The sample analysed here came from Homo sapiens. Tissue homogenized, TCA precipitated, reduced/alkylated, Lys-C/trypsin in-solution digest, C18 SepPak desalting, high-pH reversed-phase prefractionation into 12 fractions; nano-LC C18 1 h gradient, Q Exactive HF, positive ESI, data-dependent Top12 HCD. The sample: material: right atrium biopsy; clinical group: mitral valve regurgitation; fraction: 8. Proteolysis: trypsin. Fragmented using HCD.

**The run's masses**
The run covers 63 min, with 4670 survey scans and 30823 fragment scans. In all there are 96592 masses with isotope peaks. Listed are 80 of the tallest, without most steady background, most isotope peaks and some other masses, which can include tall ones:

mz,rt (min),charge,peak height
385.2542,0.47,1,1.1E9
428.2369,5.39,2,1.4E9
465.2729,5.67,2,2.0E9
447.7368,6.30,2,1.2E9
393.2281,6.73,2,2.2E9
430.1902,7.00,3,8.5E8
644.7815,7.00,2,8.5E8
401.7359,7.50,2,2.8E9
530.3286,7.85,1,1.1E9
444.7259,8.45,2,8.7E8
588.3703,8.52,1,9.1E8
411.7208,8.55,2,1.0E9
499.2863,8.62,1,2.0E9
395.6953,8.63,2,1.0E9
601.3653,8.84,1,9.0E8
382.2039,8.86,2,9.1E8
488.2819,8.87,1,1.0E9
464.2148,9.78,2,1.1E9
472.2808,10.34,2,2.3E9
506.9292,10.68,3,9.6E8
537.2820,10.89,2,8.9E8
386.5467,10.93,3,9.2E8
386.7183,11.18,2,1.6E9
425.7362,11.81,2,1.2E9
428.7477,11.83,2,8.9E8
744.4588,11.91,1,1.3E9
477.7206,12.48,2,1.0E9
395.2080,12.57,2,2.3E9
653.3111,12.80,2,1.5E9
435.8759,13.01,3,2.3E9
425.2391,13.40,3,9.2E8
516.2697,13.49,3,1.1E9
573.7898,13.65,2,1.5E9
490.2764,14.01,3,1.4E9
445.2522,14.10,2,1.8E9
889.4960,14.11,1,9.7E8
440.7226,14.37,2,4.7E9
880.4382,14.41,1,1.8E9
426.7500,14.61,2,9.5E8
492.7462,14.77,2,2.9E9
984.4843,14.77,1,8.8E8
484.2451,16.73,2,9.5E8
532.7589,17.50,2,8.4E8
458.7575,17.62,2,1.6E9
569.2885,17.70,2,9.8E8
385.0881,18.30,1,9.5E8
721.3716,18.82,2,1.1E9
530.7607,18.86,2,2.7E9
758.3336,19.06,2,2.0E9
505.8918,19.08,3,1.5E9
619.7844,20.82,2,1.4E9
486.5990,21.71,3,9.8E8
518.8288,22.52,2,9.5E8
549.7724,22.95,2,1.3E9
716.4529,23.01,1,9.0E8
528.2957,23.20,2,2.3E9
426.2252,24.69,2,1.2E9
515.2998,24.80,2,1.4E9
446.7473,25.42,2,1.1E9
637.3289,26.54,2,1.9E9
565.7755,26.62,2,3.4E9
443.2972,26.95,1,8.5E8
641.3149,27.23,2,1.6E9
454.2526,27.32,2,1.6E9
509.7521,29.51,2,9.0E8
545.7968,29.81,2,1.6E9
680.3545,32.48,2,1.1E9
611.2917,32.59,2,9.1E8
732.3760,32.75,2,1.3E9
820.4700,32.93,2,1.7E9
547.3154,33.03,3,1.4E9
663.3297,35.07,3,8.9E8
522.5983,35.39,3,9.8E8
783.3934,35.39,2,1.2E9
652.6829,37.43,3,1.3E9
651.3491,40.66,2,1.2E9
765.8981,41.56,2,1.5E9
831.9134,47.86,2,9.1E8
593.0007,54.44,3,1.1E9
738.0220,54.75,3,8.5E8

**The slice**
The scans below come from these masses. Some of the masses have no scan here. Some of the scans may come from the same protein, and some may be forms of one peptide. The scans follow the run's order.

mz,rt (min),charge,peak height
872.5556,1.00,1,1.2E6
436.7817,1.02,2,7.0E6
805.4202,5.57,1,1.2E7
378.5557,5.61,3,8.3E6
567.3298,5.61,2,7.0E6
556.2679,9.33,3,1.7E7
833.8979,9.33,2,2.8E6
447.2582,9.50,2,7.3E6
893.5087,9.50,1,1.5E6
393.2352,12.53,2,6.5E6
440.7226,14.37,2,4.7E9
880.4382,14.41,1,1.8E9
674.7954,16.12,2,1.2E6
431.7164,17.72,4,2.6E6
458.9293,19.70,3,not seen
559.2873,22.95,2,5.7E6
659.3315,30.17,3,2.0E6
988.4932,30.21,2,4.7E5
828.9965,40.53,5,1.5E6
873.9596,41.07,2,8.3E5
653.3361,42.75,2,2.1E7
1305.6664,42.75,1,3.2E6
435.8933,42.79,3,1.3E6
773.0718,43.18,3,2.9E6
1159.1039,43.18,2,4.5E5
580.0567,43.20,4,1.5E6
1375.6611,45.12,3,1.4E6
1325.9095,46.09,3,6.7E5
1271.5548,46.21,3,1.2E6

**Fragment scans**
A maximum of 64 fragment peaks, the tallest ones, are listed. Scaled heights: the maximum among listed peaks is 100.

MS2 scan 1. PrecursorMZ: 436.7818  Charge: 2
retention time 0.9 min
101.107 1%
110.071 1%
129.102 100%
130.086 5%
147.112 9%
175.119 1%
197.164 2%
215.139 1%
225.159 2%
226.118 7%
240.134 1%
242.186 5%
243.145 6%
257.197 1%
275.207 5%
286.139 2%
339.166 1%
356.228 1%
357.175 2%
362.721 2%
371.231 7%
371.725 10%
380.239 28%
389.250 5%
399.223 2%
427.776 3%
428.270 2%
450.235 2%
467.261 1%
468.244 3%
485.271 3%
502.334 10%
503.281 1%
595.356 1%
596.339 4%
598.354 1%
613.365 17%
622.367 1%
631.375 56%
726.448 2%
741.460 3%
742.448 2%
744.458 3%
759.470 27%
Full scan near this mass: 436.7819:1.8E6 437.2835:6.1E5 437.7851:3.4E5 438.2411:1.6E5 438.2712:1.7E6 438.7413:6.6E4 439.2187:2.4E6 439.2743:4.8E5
Interpreted peaks: immonium K = 101.107 | y(1)-H2O+ = 129.102 | y(1)-NH3+ = 130.086 | y(1)+ = 147.112 | b(2)-NH3+ = 225.159 | b(2)+ = 242.186 | internal-NK = 243.145 | y(2)-H2O+ = 257.197 | y(2)+ = 275.207 | internal-ELN-H2O = 339.166 | internal-LNK = 356.228 | internal-ELN = 357.175 | b(3)+ = 371.231 | y(6)-NH3++ = 371.725 | y(6)++ = 380.239 | y(3)+ = 389.250 | precursor-H2O++ = 427.776 | precursor-NH3++ = 428.270 | internal-KELN = 485.271 | y(4)+ = 502.334 | b(5)+ = 598.354 | y(5)-H2O+ = 613.365 | y(5)+ = 631.375 | b(6)+ = 726.448 | y(6)-H2O+ = 741.460 | y(6)-NH3+ = 742.448 | y(6)+ = 759.470
Assignment: IKELNKK
Est. probability: 99%
Source protein: Eukaryotic translation initiation factor 4 gamma 1 (EIF4G1, Q04637)

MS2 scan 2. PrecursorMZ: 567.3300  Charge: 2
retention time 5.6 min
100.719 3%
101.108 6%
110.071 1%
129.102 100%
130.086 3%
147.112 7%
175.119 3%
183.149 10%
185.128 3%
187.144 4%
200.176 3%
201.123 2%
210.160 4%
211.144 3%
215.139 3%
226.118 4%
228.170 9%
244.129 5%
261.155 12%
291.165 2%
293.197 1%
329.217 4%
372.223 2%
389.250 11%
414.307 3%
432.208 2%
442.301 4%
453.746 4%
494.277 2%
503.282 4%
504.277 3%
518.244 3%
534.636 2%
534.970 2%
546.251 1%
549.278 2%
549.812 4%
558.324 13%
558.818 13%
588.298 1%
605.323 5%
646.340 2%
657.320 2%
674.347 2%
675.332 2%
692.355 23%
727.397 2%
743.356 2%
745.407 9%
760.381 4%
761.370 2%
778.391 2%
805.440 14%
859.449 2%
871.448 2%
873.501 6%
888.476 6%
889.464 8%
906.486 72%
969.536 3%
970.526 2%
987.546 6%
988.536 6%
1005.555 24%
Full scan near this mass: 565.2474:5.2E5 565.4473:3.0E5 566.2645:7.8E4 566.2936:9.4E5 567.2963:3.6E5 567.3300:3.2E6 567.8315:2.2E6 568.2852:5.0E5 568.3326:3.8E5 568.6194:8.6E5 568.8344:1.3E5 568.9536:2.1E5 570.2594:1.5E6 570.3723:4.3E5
Interpreted peaks: a(1)+ = 101.108 | y(1)-H2O+ = 129.102 | y(1)-NH3+ = 130.086 | y(1)+ = 147.112 | internal-TL-CO = 187.144 | a(2)+ = 200.176 | internal-VT = 201.123 | b(2)-H2O+ = 210.160 | b(2)-NH3+ = 211.144 | internal-TL = 215.139 | b(2)+ = 228.170 | y(2)-NH3+ = 244.129 | y(2)+ = 261.155 | b(3)+ = 329.217 | y(3)-NH3+ = 372.223 | y(3)+ = 389.250 | a(4)+ = 414.307 | internal-STDK = 432.208 | b(4)+ = 442.301 | y(8)++ = 453.746 | b(9)++ = 494.277 | y(9)++ = 503.282 | y(4)+ = 504.277 | precursor-H2O++ = 558.324 | precursor-NH3++ = 558.818 | y(5)-NH3+ = 588.298 | y(5)+ = 605.323 | y(6)-H2O+ = 674.347 | y(6)-NH3+ = 675.332 | y(6)+ = 692.355 | b(7)-H2O+ = 727.397 | b(7)+ = 745.407 | y(7)+ = 805.440 | b(8)+ = 873.501 | y(8)-H2O+ = 888.476 | y(8)-NH3+ = 889.464 | y(8)+ = 906.486 | b(9)-H2O+ = 969.536 | b(9)-NH3+ = 970.526 | b(9)+ = 987.546 | y(9)-NH3+ = 988.536 | y(9)+ = 1005.555
Assignment: KVTLSTDKNK
Est. probability: 99%
Source protein: Isoleucine--tRNA ligase, cytoplasmic (IARS1, P41252)

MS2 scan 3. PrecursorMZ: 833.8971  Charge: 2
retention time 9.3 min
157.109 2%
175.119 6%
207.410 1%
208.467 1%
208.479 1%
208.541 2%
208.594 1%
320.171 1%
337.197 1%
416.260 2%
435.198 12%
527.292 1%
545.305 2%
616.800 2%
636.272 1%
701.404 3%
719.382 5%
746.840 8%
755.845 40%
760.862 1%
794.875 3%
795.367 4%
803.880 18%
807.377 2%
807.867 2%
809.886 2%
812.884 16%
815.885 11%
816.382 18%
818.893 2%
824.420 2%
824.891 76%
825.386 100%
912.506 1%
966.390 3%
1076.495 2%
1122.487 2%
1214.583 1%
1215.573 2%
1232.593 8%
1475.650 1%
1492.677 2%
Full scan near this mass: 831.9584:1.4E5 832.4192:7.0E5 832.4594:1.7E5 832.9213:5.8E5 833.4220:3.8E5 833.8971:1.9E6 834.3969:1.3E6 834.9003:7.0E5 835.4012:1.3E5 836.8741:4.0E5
Interpreted peaks: y(1)-H2O+ = 157.109 | y(1)+ = 175.119 | b(2)+ = 320.171 | y(3)+ = 416.260 | b(3)+ = 435.198 | y(4)-H2O+ = 527.292 | y(4)+ = 545.305 | y(11)++ = 616.800 | b(5)+ = 636.272 | y(5)+ = 701.404 | b(13)++ = 746.840 | y(13)++ = 755.845 | precursor-H2O++ = 824.891 | precursor-NH3++ = 825.386 | b(9)+ = 966.390 | b(10)+ = 1122.487 | y(11)-H2O+ = 1214.583 | y(11)-NH3+ = 1215.573 | y(11)+ = 1232.593 | b(13)-NH3+ = 1475.650 | b(13)+ = 1492.677
Assignment: RYDSNSGGEREIQR
Est. probability: 99%
Source protein: 26S proteasome regulatory subunit 4 (PSMC1, P62191)

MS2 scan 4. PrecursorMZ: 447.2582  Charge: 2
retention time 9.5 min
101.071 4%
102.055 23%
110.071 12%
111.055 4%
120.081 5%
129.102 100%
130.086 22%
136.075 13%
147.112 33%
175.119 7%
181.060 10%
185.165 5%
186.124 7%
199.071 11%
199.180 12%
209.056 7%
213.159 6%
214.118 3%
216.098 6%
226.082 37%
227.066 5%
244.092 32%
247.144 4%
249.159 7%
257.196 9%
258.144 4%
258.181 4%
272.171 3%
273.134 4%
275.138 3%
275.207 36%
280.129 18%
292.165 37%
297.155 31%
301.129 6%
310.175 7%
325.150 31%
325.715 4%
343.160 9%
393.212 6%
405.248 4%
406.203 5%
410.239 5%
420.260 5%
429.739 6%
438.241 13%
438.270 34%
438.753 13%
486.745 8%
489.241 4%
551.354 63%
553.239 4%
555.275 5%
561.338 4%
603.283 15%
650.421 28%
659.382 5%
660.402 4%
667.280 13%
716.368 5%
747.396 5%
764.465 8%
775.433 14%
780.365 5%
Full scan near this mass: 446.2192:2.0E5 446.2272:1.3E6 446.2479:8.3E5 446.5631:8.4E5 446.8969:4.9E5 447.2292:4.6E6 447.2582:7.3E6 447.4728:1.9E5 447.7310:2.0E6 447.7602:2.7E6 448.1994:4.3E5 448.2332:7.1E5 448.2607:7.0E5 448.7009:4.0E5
Interpreted peaks: a(1)+ = 102.055 | y(1)-H2O+ = 129.102 | y(1)-NH3+ = 130.086 | immonium Y = 136.075 | y(1)+ = 147.112 | internal-VL-CO = 185.165 | internal-NV-CO = 186.124 | internal-VL = 213.159 | internal-NV = 214.118 | a(2)+ = 216.098 | b(2)-H2O+ = 226.082 | b(2)-NH3+ = 227.066 | b(2)+ = 244.092 | y(2)-H2O+ = 257.196 | y(2)-NH3+ = 258.181 | y(2)+ = 275.207 | internal-YK = 292.165 | b(3)-H2O+ = 325.150 | y(5)++ = 325.715 | b(3)+ = 343.160 | internal-LYK = 405.248 | y(3)-H2O+ = 420.260 | y(3)+ = 438.270 | y(4)+ = 551.354 | y(5)+ = 650.421 | b(6)+ = 747.396 | y(6)+ = 764.465
Assignment: ENVLYKK
Est. probability: 99%
Source protein: 26S proteasome regulatory subunit 4 (PSMC1, P62191)

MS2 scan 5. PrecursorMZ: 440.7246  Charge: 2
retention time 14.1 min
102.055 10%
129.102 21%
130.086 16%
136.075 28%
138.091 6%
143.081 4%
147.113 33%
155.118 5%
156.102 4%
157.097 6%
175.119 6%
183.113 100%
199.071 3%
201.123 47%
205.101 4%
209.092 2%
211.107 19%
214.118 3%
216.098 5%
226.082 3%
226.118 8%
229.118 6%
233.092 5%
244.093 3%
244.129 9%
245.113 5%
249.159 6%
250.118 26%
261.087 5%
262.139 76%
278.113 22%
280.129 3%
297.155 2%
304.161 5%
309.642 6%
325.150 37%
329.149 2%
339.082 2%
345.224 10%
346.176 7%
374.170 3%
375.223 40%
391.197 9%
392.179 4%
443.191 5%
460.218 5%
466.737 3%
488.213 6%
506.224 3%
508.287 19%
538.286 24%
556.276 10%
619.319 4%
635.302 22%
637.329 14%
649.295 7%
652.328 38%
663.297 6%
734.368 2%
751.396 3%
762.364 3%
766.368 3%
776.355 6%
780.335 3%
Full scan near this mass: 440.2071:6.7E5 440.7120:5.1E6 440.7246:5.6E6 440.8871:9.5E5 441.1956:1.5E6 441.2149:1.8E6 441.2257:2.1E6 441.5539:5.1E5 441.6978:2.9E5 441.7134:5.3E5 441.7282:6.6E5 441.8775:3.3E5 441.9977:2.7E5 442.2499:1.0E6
Interpreted peaks: a(1)+ = 102.055 | y(1)-H2O+ = 129.102 | y(1)-NH3+ = 130.086 | immonium Y = 136.075 | y(1)+ = 147.113 | a(2)+ = 201.123 | b(2)-H2O+ = 211.107 | internal-VN = 214.118 | b(2)+ = 229.118 | y(2)-H2O+ = 244.129 | y(2)-NH3+ = 245.113 | internal-NY-CO = 250.118 | y(2)+ = 262.139 | internal-NY = 278.113 | b(3)-H2O+ = 325.150 | y(3)+ = 375.223 | internal-NYI = 391.197 | internal-YID = 392.179 | b(4)-H2O+ = 488.213 | b(4)+ = 506.224 | y(4)+ = 538.286 | y(5)-NH3+ = 635.302 | y(5)+ = 652.328 | y(6)-NH3+ = 734.368 | y(6)+ = 751.396
Assignment: EVNYIDK
Est. probability: 99%
Source protein: Quinone oxidoreductase (CRYZ, Q08257)

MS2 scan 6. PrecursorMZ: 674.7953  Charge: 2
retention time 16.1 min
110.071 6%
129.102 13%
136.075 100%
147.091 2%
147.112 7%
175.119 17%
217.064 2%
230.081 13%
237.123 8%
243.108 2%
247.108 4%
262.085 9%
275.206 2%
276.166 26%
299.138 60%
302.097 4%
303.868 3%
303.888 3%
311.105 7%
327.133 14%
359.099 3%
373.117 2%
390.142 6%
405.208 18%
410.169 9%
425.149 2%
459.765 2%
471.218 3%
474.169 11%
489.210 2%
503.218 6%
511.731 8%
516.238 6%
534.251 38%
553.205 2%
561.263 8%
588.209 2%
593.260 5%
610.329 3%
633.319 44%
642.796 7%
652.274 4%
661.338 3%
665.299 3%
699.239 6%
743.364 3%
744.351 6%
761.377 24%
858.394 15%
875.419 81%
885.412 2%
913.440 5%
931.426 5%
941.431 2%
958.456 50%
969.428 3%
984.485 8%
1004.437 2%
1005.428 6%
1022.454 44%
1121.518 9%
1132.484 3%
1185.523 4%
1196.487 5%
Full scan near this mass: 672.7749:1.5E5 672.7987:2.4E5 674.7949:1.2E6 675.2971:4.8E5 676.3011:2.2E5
Interpreted peaks: immonium Y = 136.075 | y(1)+ = 175.119 | internal-NQ = 243.108 | internal-M[+15.9949]N = 262.085 | y(2)+ = 276.166 | a(2)+ = 299.138 | internal-YM[+15.9949] = 311.105 | b(2)+ = 327.133 | internal-M[+15.9949]NQ = 390.142 | y(3)+ = 405.208 | b(3)-CH4SO+ = 410.169 | internal-YM[+15.9949]N = 425.149 | internal-NQVE = 471.218 | b(3)+ = 474.169 | internal-M[+15.9949]NQV = 489.210 | y(8)-NH3++ = 503.218 | y(8)++ = 511.731 | y(4)-H2O+ = 516.238 | y(4)+ = 534.251 | internal-YM[+15.9949]NQ = 553.205 | y(9)-CH4SO++ = 561.263 | b(4)+ = 588.209 | y(9)++ = 593.260 | y(5)+ = 633.319 | precursor-CH4SO++ = 642.796 | b(5)-CH4SO+ = 652.274 | b(5)-NH3+ = 699.239 | y(6)-H2O+ = 743.364 | y(6)-NH3+ = 744.351 | y(6)+ = 761.377 | y(7)-NH3+ = 858.394 | y(7)+ = 875.419 | y(8)-CH4SO+ = 958.456 | y(8)-H2O+ = 1004.437 | y(8)-NH3+ = 1005.428 | y(8)+ = 1022.454 | y(9)-CH4SO+ = 1121.518 | y(9)+ = 1185.523
Assignment: YYM[+15.9949]NQVEETR
Est. probability: 99%
Source protein: Thimet oligopeptidase (THOP1, P52888)

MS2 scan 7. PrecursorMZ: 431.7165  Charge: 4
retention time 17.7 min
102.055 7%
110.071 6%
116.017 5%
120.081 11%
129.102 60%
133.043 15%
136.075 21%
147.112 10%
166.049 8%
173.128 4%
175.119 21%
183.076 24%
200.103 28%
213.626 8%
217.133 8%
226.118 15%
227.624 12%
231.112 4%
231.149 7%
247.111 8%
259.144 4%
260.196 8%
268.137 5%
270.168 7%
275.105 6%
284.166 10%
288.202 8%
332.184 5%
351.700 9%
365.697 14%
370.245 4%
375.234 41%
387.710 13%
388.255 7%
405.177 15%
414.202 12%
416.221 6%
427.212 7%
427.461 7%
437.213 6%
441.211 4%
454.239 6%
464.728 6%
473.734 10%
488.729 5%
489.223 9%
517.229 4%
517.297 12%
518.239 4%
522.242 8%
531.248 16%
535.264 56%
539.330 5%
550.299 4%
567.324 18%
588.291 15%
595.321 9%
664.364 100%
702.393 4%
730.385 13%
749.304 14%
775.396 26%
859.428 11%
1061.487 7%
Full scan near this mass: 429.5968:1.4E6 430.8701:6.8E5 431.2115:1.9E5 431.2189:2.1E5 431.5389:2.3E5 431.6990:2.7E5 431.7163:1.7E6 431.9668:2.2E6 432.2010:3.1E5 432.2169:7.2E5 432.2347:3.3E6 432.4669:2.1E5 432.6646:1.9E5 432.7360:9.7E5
Interpreted peaks: immonium E = 102.055 | immonium H = 110.071 | immonium F = 120.081 | y(1)-H2O+ = 129.102 | y(1)+ = 147.112 | a(2)+ = 173.128 | y(6)++ = 365.697 | precursor-NH3++++ = 427.212 | precursor-NH3++++ iso1 = 427.461 | y(4)-CH4SO+ = 454.239 | y(8)-H2O++ = 464.728 | y(8)++ = 473.734 | y(4)+ = 518.239 | y(9)-H2O++ = 522.242 | y(9)++ = 531.248 | y(5)-CH4SO+ = 567.324 | y(6)+ = 730.385 | y(9)+ = 1061.487
Assignment: SLFRASDESVLSM[+15.9949]HK isolated at M+1
Est. probability: 55%
Competing matches: anything else - 45%
Source protein: Bifunctional epoxide hydrolase 2 (EPHX2, P34913), if the peptide is right

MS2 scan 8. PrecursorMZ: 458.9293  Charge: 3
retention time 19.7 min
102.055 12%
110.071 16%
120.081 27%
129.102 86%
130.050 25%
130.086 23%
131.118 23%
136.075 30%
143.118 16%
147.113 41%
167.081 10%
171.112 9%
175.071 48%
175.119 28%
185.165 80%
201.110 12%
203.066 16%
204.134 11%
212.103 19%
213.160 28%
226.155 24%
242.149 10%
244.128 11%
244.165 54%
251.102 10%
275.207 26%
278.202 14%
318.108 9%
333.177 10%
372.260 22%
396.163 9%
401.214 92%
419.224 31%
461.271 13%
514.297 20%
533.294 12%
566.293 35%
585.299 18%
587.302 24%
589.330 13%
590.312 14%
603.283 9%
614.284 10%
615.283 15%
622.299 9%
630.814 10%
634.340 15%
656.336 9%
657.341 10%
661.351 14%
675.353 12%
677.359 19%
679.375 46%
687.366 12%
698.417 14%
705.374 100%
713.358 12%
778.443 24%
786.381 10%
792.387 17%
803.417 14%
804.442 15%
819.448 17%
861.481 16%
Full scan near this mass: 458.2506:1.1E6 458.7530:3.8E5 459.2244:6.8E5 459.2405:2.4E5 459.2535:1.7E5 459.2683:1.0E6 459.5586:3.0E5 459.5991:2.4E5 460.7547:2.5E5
Interpreted peaks: immonium E = 102.055 | b(2)++ = 129.102 | immonium Y = 136.075 | y(1)+ = 175.119 | y(3)++ = 201.110 | y(3)+ = 401.214 | y(4)+ = 514.297 | y(5)+ = 677.359 | b(7)+ = 698.417 | y(6)+ = 792.387 | b(8)+ = 861.481
Assignment: KKGVAVDYLPER
Est. probability: 99%
Source protein: Prolyl 4-hydroxylase subunit alpha-1 (P4HA1, P13674)

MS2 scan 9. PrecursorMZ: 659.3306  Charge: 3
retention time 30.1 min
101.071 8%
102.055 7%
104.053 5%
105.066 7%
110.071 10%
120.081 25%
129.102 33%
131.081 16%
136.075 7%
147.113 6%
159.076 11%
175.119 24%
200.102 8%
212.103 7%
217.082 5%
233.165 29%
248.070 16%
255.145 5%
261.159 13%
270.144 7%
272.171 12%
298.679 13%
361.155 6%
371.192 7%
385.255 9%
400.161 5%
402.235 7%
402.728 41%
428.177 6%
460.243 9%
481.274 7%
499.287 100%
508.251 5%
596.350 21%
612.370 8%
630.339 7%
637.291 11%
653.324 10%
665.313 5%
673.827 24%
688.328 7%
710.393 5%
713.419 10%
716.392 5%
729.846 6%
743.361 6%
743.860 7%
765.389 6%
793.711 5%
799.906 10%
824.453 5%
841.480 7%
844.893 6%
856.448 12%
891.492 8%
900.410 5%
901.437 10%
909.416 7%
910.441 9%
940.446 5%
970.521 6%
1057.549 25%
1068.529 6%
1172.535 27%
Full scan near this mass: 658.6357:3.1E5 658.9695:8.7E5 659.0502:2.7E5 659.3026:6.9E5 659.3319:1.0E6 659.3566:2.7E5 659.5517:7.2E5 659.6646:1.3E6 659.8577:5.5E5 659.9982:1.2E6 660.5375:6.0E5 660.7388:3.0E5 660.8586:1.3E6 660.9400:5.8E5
Interpreted peaks: immonium E = 102.055 | immonium M = 104.053 | y(1)+ = 175.119 | internal-PGG = 212.103 | b(2)+ = 248.070 | b(3)+ = 361.155 | y(7)++ = 402.728 | internal-PGGSE = 428.177 | y(8)++ = 460.243 | b(5)+ = 630.339 | precursor-H2O+++ = 653.324 | y(13)-NH3++ = 665.313 | y(13)++ = 673.827 | y(6)-NH3+ = 716.392 | y(14)-NH3++ = 743.361 | y(14)-NH3++ iso1 = 743.860 | y(15)-NH3++ = 799.906 | y(16)-NH3++ = 856.448 | b(17)++ = 901.437 | b(11)+ = 1172.535
Assignment: SC[+57.0215]ILRPGGSEDASAMLRR
Est. probability: 90%
Source protein: Thimet oligopeptidase (THOP1, P52888)

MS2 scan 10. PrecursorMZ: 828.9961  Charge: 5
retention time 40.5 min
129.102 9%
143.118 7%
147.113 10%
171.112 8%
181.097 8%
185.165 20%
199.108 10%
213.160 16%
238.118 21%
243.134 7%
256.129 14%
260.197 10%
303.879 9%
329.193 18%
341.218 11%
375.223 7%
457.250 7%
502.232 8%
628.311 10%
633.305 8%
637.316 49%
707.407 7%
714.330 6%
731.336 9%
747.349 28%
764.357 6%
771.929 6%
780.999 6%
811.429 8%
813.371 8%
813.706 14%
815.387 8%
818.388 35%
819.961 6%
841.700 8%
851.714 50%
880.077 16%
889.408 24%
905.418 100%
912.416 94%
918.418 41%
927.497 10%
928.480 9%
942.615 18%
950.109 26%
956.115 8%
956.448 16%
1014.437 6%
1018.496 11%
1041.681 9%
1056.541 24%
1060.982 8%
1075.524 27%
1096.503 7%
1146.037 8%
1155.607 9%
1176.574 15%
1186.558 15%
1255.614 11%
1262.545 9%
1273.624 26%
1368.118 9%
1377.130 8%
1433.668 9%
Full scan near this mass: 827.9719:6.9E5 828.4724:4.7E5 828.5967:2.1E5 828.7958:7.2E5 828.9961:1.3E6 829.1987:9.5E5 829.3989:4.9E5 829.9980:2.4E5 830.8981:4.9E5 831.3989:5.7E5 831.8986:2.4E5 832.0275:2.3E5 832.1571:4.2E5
Interpreted peaks: y(1)-H2O+ = 129.102 | internal-VA-CO = 143.118 | y(1)+ = 147.113 | internal-VA = 171.112 | internal-PT-H2O = 181.097 | a(2)+ = 185.165 | internal-PT = 199.108 | b(2)+ = 213.160 | internal-PTG-H2O = 238.118 | internal-PTG = 256.129 | y(2)+ = 260.197 | y(3)+ = 375.223 | y(12)-H2O++ = 628.311 | y(5)+ = 633.305 | y(12)++ = 637.316 | b(21)+++ = 731.336 | y(6)+ = 747.349 | b(22)+++ = 764.357 | b(23)+++ = 813.371 | b(23)+++ iso1 = 813.706 | y(7)+ = 818.388 | b(24)+++ = 851.714 | b(25)+++ = 889.408 | y(8)+ = 905.418 | b(26)+++ = 918.418 | b(27)+++ = 956.115 | b(27)+++ iso1 = 956.448 | y(9)+ = 1018.496 | b(20)++ = 1060.982 | y(10)+ = 1075.524 | b(21)++ = 1096.503 | b(22)++ = 1146.037 | y(11)+ = 1176.574 | y(12)-H2O+ = 1255.614 | y(12)+ = 1273.624 | b(26)-H2O++ = 1368.118 | b(26)++ = 1377.130 | b(27)++ = 1433.668
Assignment: IVAC[+57.0215]ASYKPSREESSSGSSHAVM[+15.9949]DISLPTGISANEEDLK isolated at M+2
Est. probability: 99%
Source protein: Complement C5 (C5, P01031)

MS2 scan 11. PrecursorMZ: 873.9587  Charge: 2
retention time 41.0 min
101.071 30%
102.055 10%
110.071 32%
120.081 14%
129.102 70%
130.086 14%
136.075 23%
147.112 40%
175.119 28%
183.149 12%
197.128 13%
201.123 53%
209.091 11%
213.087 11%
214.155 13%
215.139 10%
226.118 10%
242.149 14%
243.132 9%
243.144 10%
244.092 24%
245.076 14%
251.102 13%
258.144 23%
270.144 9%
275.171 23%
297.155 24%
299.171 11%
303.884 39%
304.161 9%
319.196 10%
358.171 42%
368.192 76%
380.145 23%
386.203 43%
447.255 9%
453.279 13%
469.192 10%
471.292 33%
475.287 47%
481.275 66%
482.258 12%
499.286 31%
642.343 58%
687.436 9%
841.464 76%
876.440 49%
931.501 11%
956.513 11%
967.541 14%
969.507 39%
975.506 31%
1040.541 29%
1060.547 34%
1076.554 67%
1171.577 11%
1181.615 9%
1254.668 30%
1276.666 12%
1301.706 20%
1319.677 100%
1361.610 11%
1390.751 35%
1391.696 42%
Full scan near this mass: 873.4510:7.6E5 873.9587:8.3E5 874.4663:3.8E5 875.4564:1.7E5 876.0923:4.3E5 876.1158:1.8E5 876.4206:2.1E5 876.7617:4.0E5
Interpreted peaks: none
Assignment: unassigned

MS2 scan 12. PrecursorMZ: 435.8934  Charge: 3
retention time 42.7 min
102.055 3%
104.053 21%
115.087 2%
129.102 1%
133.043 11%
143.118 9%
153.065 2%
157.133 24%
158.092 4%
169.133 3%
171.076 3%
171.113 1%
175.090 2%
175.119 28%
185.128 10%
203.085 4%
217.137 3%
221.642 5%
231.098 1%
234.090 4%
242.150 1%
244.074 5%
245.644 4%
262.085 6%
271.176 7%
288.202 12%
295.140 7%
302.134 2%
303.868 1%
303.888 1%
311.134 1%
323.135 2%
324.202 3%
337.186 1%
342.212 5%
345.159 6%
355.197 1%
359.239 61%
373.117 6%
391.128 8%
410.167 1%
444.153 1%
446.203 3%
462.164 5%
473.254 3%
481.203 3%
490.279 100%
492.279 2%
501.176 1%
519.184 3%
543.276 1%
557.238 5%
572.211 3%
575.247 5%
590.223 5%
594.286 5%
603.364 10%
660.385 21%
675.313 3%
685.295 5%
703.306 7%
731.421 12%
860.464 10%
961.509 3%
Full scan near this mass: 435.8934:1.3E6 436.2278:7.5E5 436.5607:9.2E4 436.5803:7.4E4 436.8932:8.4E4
Interpreted peaks: immonium E = 102.055 | immonium M = 104.053 | immonium C(cam) = 133.043 | internal-GL-CO = 143.118 | a(2)+ = 157.133 | y(1)-NH3+ = 158.092 | internal-GL = 171.113 | internal-MA-CO = 175.090 | y(1)+ = 175.119 | b(2)+ = 185.128 | internal-MA = 203.085 | internal-TE = 231.098 | internal-C[+57.0215]T-CO = 234.090 | internal-AGL = 242.150 | internal-C[+57.0215]T-H2O = 244.074 | y(4)++ = 245.644 | internal-C[+57.0215]T = 262.085 | y(2)-NH3+ = 271.176 | y(2)+ = 288.202 | internal-TEA = 302.134 | y(3)-NH3+ = 342.212 | b(3)+ = 345.159 | y(3)+ = 359.239 | internal-C[+57.0215]TE-H2O = 373.117 | internal-C[+57.0215]TE = 391.128 | b(4)+ = 446.203 | internal-C[+57.0215]TEA = 462.164 | y(4)-NH3+ = 473.254 | y(4)+ = 490.279 | b(5)-H2O+ = 557.238 | b(5)+ = 575.247 | y(5)+ = 603.364 | y(6)+ = 660.385 | a(7)+ = 675.313 | b(7)-H2O+ = 685.295 | b(7)+ = 703.306 | y(7)+ = 731.421 | y(8)+ = 860.464 | y(9)+ = 961.509
Assignment: AIC[+57.0215]TEAGLMALR
Est. probability: 99%
Source protein: 26S proteasome regulatory subunit 4 (PSMC1, P62191)

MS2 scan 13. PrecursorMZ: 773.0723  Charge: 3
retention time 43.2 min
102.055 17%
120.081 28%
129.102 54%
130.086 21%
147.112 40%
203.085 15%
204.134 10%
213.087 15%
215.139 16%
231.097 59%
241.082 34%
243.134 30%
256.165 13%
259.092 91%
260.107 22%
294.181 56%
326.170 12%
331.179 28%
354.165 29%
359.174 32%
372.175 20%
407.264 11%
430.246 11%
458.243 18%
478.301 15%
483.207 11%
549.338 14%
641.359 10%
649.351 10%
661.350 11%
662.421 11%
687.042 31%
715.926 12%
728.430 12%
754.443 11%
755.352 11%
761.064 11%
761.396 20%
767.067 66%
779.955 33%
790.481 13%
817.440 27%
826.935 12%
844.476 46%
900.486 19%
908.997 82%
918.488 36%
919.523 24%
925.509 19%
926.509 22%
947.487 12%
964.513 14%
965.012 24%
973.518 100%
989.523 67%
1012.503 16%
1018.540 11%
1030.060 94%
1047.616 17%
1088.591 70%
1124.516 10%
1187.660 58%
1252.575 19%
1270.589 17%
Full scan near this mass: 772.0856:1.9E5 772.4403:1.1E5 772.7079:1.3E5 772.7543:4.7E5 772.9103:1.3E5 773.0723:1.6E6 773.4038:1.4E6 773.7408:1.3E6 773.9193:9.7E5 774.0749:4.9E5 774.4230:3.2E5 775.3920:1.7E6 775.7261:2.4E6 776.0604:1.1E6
Interpreted peaks: a(1)+ = 102.055 | immonium F = 120.081 | y(1)-H2O+ = 129.102 | y(1)-NH3+ = 130.086 | y(1)+ = 147.112 | y(3)++ = 204.134 | internal-EL-CO = 215.139 | a(2)+ = 231.097 | b(2)-H2O+ = 241.082 | internal-EL = 243.134 | internal-LAA = 256.165 | b(2)+ = 259.092 | y(2)+ = 294.181 | b(3)-H2O+ = 354.165 | b(3)+ = 372.175 | y(3)+ = 407.264 | y(4)+ = 478.301 | b(4)-H2O+ = 483.207 | y(5)+ = 549.338 | y(16)+++ = 649.351 | y(6)+ = 662.421 | y(17)+++ = 687.042 | y(12)++ = 715.926 | precursor-H2O+++ = 767.067 | y(13)++ = 779.955 | y(7)+ = 790.481 | y(14)++ = 844.476 | y(15)-NH3++ = 900.486 | y(15)++ = 908.997 | y(8)+ = 919.523 | y(16)-H2O++ = 964.513 | y(16)-NH3++ = 965.012 | y(16)++ = 973.518 | y(17)++ = 1030.060 | y(9)+ = 1047.616 | b(9)-H2O+ = 1124.516 | b(10)-H2O+ = 1252.575 | b(10)+ = 1270.589
Assignment: EELEEEQRVQKEQLAAIFK
Est. probability: 99%
Source protein: Matrix-remodeling-associated protein 7 (MXRA7, P84157)
Likely interfering peptide: AMGVVVATGVNTEIGK (2+, m/z 773.42): b(2)+ = 203.085 | b(3)+ = 260.107 | b(4)+ = 359.174 | b(5)+ = 458.243 | y(6)+ = 661.350 | y(8)+ = 817.440 | y(9)+ = 918.488 | y(10)+ = 989.523 | y(11)+ = 1088.591 | y(12)+ = 1187.660

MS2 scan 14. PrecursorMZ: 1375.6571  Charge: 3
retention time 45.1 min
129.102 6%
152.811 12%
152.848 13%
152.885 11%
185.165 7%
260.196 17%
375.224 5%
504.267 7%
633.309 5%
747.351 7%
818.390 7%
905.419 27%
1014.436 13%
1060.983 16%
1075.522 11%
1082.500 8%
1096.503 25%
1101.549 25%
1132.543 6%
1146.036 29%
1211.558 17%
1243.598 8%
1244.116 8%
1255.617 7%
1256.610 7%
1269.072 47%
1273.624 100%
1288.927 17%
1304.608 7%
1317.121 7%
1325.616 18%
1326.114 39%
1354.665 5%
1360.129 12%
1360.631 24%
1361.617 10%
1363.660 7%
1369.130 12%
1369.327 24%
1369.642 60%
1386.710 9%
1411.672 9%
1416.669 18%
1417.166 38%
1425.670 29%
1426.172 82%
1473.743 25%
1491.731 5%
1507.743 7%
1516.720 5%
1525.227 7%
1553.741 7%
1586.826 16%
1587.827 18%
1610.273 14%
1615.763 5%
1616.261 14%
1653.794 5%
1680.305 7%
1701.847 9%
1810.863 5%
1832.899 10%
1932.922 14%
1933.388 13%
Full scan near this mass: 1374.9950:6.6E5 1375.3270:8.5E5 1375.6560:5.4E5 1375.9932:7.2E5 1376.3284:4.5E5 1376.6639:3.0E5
Interpreted peaks: y(1)-H2O+ = 129.102 | a(2)+ = 185.165 | y(2)+ = 260.196 | y(3)+ = 375.224 | y(4)+ = 504.267 | y(5)+ = 633.309 | y(6)+ = 747.351 | y(7)+ = 818.390 | y(8)+ = 905.419 | b(20)++ = 1060.983 | y(10)+ = 1075.522 | b(21)++ = 1096.503 | b(22)++ = 1146.036 | b(23)++ = 1211.558 | y(12)-H2O+ = 1255.617 | y(12)-NH3+ = 1256.610 | b(24)++ = 1269.072 | y(12)+ = 1273.624 | b(25)++ = 1325.616 | b(25)++ iso1 = 1326.114 | b(26)-H2O++ = 1360.129 | b(26)-NH3++ = 1360.631 | b(26)++ = 1369.130 | precursor-NH3+++ = 1369.327 | b(26)++ iso1 = 1369.642 | y(13)+ = 1386.710 | b(27)-H2O++ = 1416.669 | b(27)-NH3++ = 1417.166 | b(27)++ = 1425.670 | b(27)++ iso1 = 1426.172 | y(14)+ = 1473.743 | b(13)+ = 1491.731 | y(15)+ = 1586.826 | y(15)+ iso1 = 1587.827 | y(31)++ = 1615.763 | y(31)++ iso1 = 1616.261 | b(33)-NH3++ = 1680.305 | y(16)+ = 1701.847 | y(17)+ = 1832.899
Assignment: IVAC[+57.0215]ASYKPSREESSSGSSHAVMDISLPTGISANEEDLK isolated at M+2
Est. probability: 90%
Source protein: Complement C5 (C5, P01031)

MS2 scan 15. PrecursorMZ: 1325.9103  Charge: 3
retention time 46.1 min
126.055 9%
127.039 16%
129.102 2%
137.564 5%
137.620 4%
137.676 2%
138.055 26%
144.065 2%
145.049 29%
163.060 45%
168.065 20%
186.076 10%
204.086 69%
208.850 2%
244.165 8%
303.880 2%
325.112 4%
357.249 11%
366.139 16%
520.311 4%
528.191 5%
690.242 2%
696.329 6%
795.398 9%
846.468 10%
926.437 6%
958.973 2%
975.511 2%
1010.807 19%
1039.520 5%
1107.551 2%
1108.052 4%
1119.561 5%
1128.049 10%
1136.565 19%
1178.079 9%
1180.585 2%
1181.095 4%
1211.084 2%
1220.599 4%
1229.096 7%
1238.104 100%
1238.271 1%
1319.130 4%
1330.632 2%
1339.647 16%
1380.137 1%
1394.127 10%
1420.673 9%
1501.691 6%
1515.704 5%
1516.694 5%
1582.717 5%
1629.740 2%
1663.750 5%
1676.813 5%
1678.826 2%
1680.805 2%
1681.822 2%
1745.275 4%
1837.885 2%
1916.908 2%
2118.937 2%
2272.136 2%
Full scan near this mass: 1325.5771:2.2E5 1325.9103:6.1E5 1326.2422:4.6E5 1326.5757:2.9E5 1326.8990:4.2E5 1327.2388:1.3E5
Interpreted peaks: y(1)-H2O+ = 129.102 | ox HexNAc fragment = 138.055 | ox HexNAc fragment = 144.065 | ox HexNAc-2H2O = 168.065 | ox HexNAc-H2O = 186.076 | ox HexNAc = 204.086 | y(3)+ = 357.249 | ox HexHexNAc = 366.139 | y(4)+ = 520.311 | ox Hex2HexNAc = 528.191 | b(7)+ = 696.329 | b(8)+ = 795.398 | y(8)+ = 846.468 | b(9)+ = 926.437 | y(9)+ = 975.511 | b(10)+ = 1039.520 | y(11)+ = 1119.561 | Y0++ = 1136.565 | Y1++ = 1238.104 | Y2++ = 1339.647 | Y3++ = 1420.673 | Y4++ = 1501.691 | Y5++ = 1582.717 | Y0+ = 2272.136
Assignment: DSSGVIHVMLN[+1702.5813]GSEPTGAYPIK isolated at M+1
Est. probability: 90%
Source protein: ADP-ribosyl cyclase/cyclic ADP-ribose hydrolase 2 (BST1, Q10588)

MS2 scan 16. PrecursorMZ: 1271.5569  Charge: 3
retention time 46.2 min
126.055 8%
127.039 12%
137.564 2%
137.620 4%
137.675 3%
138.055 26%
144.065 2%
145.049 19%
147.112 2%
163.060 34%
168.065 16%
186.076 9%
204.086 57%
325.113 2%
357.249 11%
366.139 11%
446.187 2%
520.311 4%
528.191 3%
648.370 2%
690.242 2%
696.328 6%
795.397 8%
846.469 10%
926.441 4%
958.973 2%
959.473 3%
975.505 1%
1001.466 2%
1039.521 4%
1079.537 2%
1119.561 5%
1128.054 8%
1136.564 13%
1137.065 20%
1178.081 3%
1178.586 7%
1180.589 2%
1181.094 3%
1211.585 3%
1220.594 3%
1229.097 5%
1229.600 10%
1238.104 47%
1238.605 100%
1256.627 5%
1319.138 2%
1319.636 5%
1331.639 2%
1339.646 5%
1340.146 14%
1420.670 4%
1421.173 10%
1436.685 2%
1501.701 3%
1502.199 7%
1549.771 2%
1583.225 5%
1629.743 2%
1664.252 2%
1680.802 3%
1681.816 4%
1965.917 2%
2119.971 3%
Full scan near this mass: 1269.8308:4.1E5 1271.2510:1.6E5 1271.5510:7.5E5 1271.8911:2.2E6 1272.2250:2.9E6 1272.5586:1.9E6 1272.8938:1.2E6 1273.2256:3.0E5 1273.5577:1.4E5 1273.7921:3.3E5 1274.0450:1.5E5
Interpreted peaks: ox HexNAc fragment = 138.055 | ox HexNAc fragment = 144.065 | y(1)+ = 147.112 | ox HexNAc-2H2O = 168.065 | ox HexNAc-H2O = 186.076 | ox HexNAc = 204.086 | y(3)+ = 357.249 | ox HexHexNAc = 366.139 | b(5)+ = 446.187 | y(4)+ = 520.311 | ox Hex2HexNAc = 528.191 | y(6)+ = 648.370 | b(7)+ = 696.328 | b(8)+ = 795.397 | y(8)+ = 846.469 | b(9)+ = 926.441 | y(9)+ = 975.505 | Y4+++ = 1001.466 | b(10)+ = 1039.521 | y(11)+ = 1119.561 | Y0++ = 1136.564 | Y0++ iso1 = 1137.065 | Y1++ = 1238.104 | Y1++ iso1 = 1238.605 | Y2++ = 1339.646 | Y2++ iso1 = 1340.146 | Y3++ = 1420.670 | Y3++ iso1 = 1421.173 | Y4++ = 1501.701 | Y4++ iso1 = 1502.199
Assignment: DSSGVIHVMLN[+1540.5285]GSEPTGAYPIK
Est. probability: 90%
Source protein: ADP-ribosyl cyclase/cyclic ADP-ribose hydrolase 2 (BST1, Q10588)

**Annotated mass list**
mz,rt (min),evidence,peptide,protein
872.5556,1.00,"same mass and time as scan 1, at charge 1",IKELNKK,EIF4G1
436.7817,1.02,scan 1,IKELNKK,EIF4G1
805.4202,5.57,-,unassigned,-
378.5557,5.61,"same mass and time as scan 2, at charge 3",KVTLSTDKNK,IARS1
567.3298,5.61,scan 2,KVTLSTDKNK,IARS1
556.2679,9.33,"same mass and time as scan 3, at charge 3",RYDSNSGGEREIQR,PSMC1
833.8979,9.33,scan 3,RYDSNSGGEREIQR,PSMC1
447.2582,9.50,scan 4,ENVLYKK,PSMC1
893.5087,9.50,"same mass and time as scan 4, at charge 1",ENVLYKK,PSMC1
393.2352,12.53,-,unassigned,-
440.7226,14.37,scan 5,EVNYIDK,CRYZ
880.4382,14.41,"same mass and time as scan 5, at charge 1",EVNYIDK,CRYZ
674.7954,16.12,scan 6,YYM[+15.9949]NQVEETR,THOP1
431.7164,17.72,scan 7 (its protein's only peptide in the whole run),SLFRASDESVLSM[+15.9949]HK isolated at M+1 (uncertain),"EPHX2, if the peptide is right (rests on one peptide)"
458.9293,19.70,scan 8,KKGVAVDYLPER,P4HA1
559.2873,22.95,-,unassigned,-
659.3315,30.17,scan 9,SC[+57.0215]ILRPGGSEDASAMLRR,THOP1
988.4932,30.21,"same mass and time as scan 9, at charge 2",SC[+57.0215]ILRPGGSEDASAMLRR,THOP1
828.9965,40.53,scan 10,IVAC[+57.0215]ASYKPSREESSSGSSHAVM[+15.9949]DISLPTGISANEEDLK isolated at M+2,C5
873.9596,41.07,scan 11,unassigned,-
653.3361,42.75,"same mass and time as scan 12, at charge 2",AIC[+57.0215]TEAGLMALR,PSMC1
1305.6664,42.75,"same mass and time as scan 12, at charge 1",AIC[+57.0215]TEAGLMALR,PSMC1
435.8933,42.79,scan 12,AIC[+57.0215]TEAGLMALR,PSMC1
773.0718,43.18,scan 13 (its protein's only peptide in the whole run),EELEEEQRVQKEQLAAIFK,MXRA7 (rests on one peptide)
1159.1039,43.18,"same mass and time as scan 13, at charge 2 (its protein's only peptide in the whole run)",EELEEEQRVQKEQLAAIFK,MXRA7 (rests on one peptide)
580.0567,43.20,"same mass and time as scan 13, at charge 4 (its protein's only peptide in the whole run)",EELEEEQRVQKEQLAAIFK,MXRA7 (rests on one peptide)
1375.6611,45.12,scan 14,IVAC[+57.0215]ASYKPSREESSSGSSHAVMDISLPTGISANEEDLK isolated at M+2,C5
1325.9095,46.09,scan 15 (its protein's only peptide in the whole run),DSSGVIHVMLN[+1702.5813]GSEPTGAYPIK isolated at M+1,BST1 (rests on one peptide)
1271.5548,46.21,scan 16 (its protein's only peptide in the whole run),DSSGVIHVMLN[+1540.5285]GSEPTGAYPIK,BST1 (rests on one peptide)

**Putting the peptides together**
- Scans 3, 4 and 12: 3 peptides of 26S proteasome regulatory subunit 4 (PSMC1, P62191). These scans cover residues 294-307, 397-408 and 424-430 of its 440 residues.
- Scans 6 and 9: 2 peptides of Thimet oligopeptidase (THOP1, P52888). These scans cover residues 339-348 and 643-660 of its 689 residues.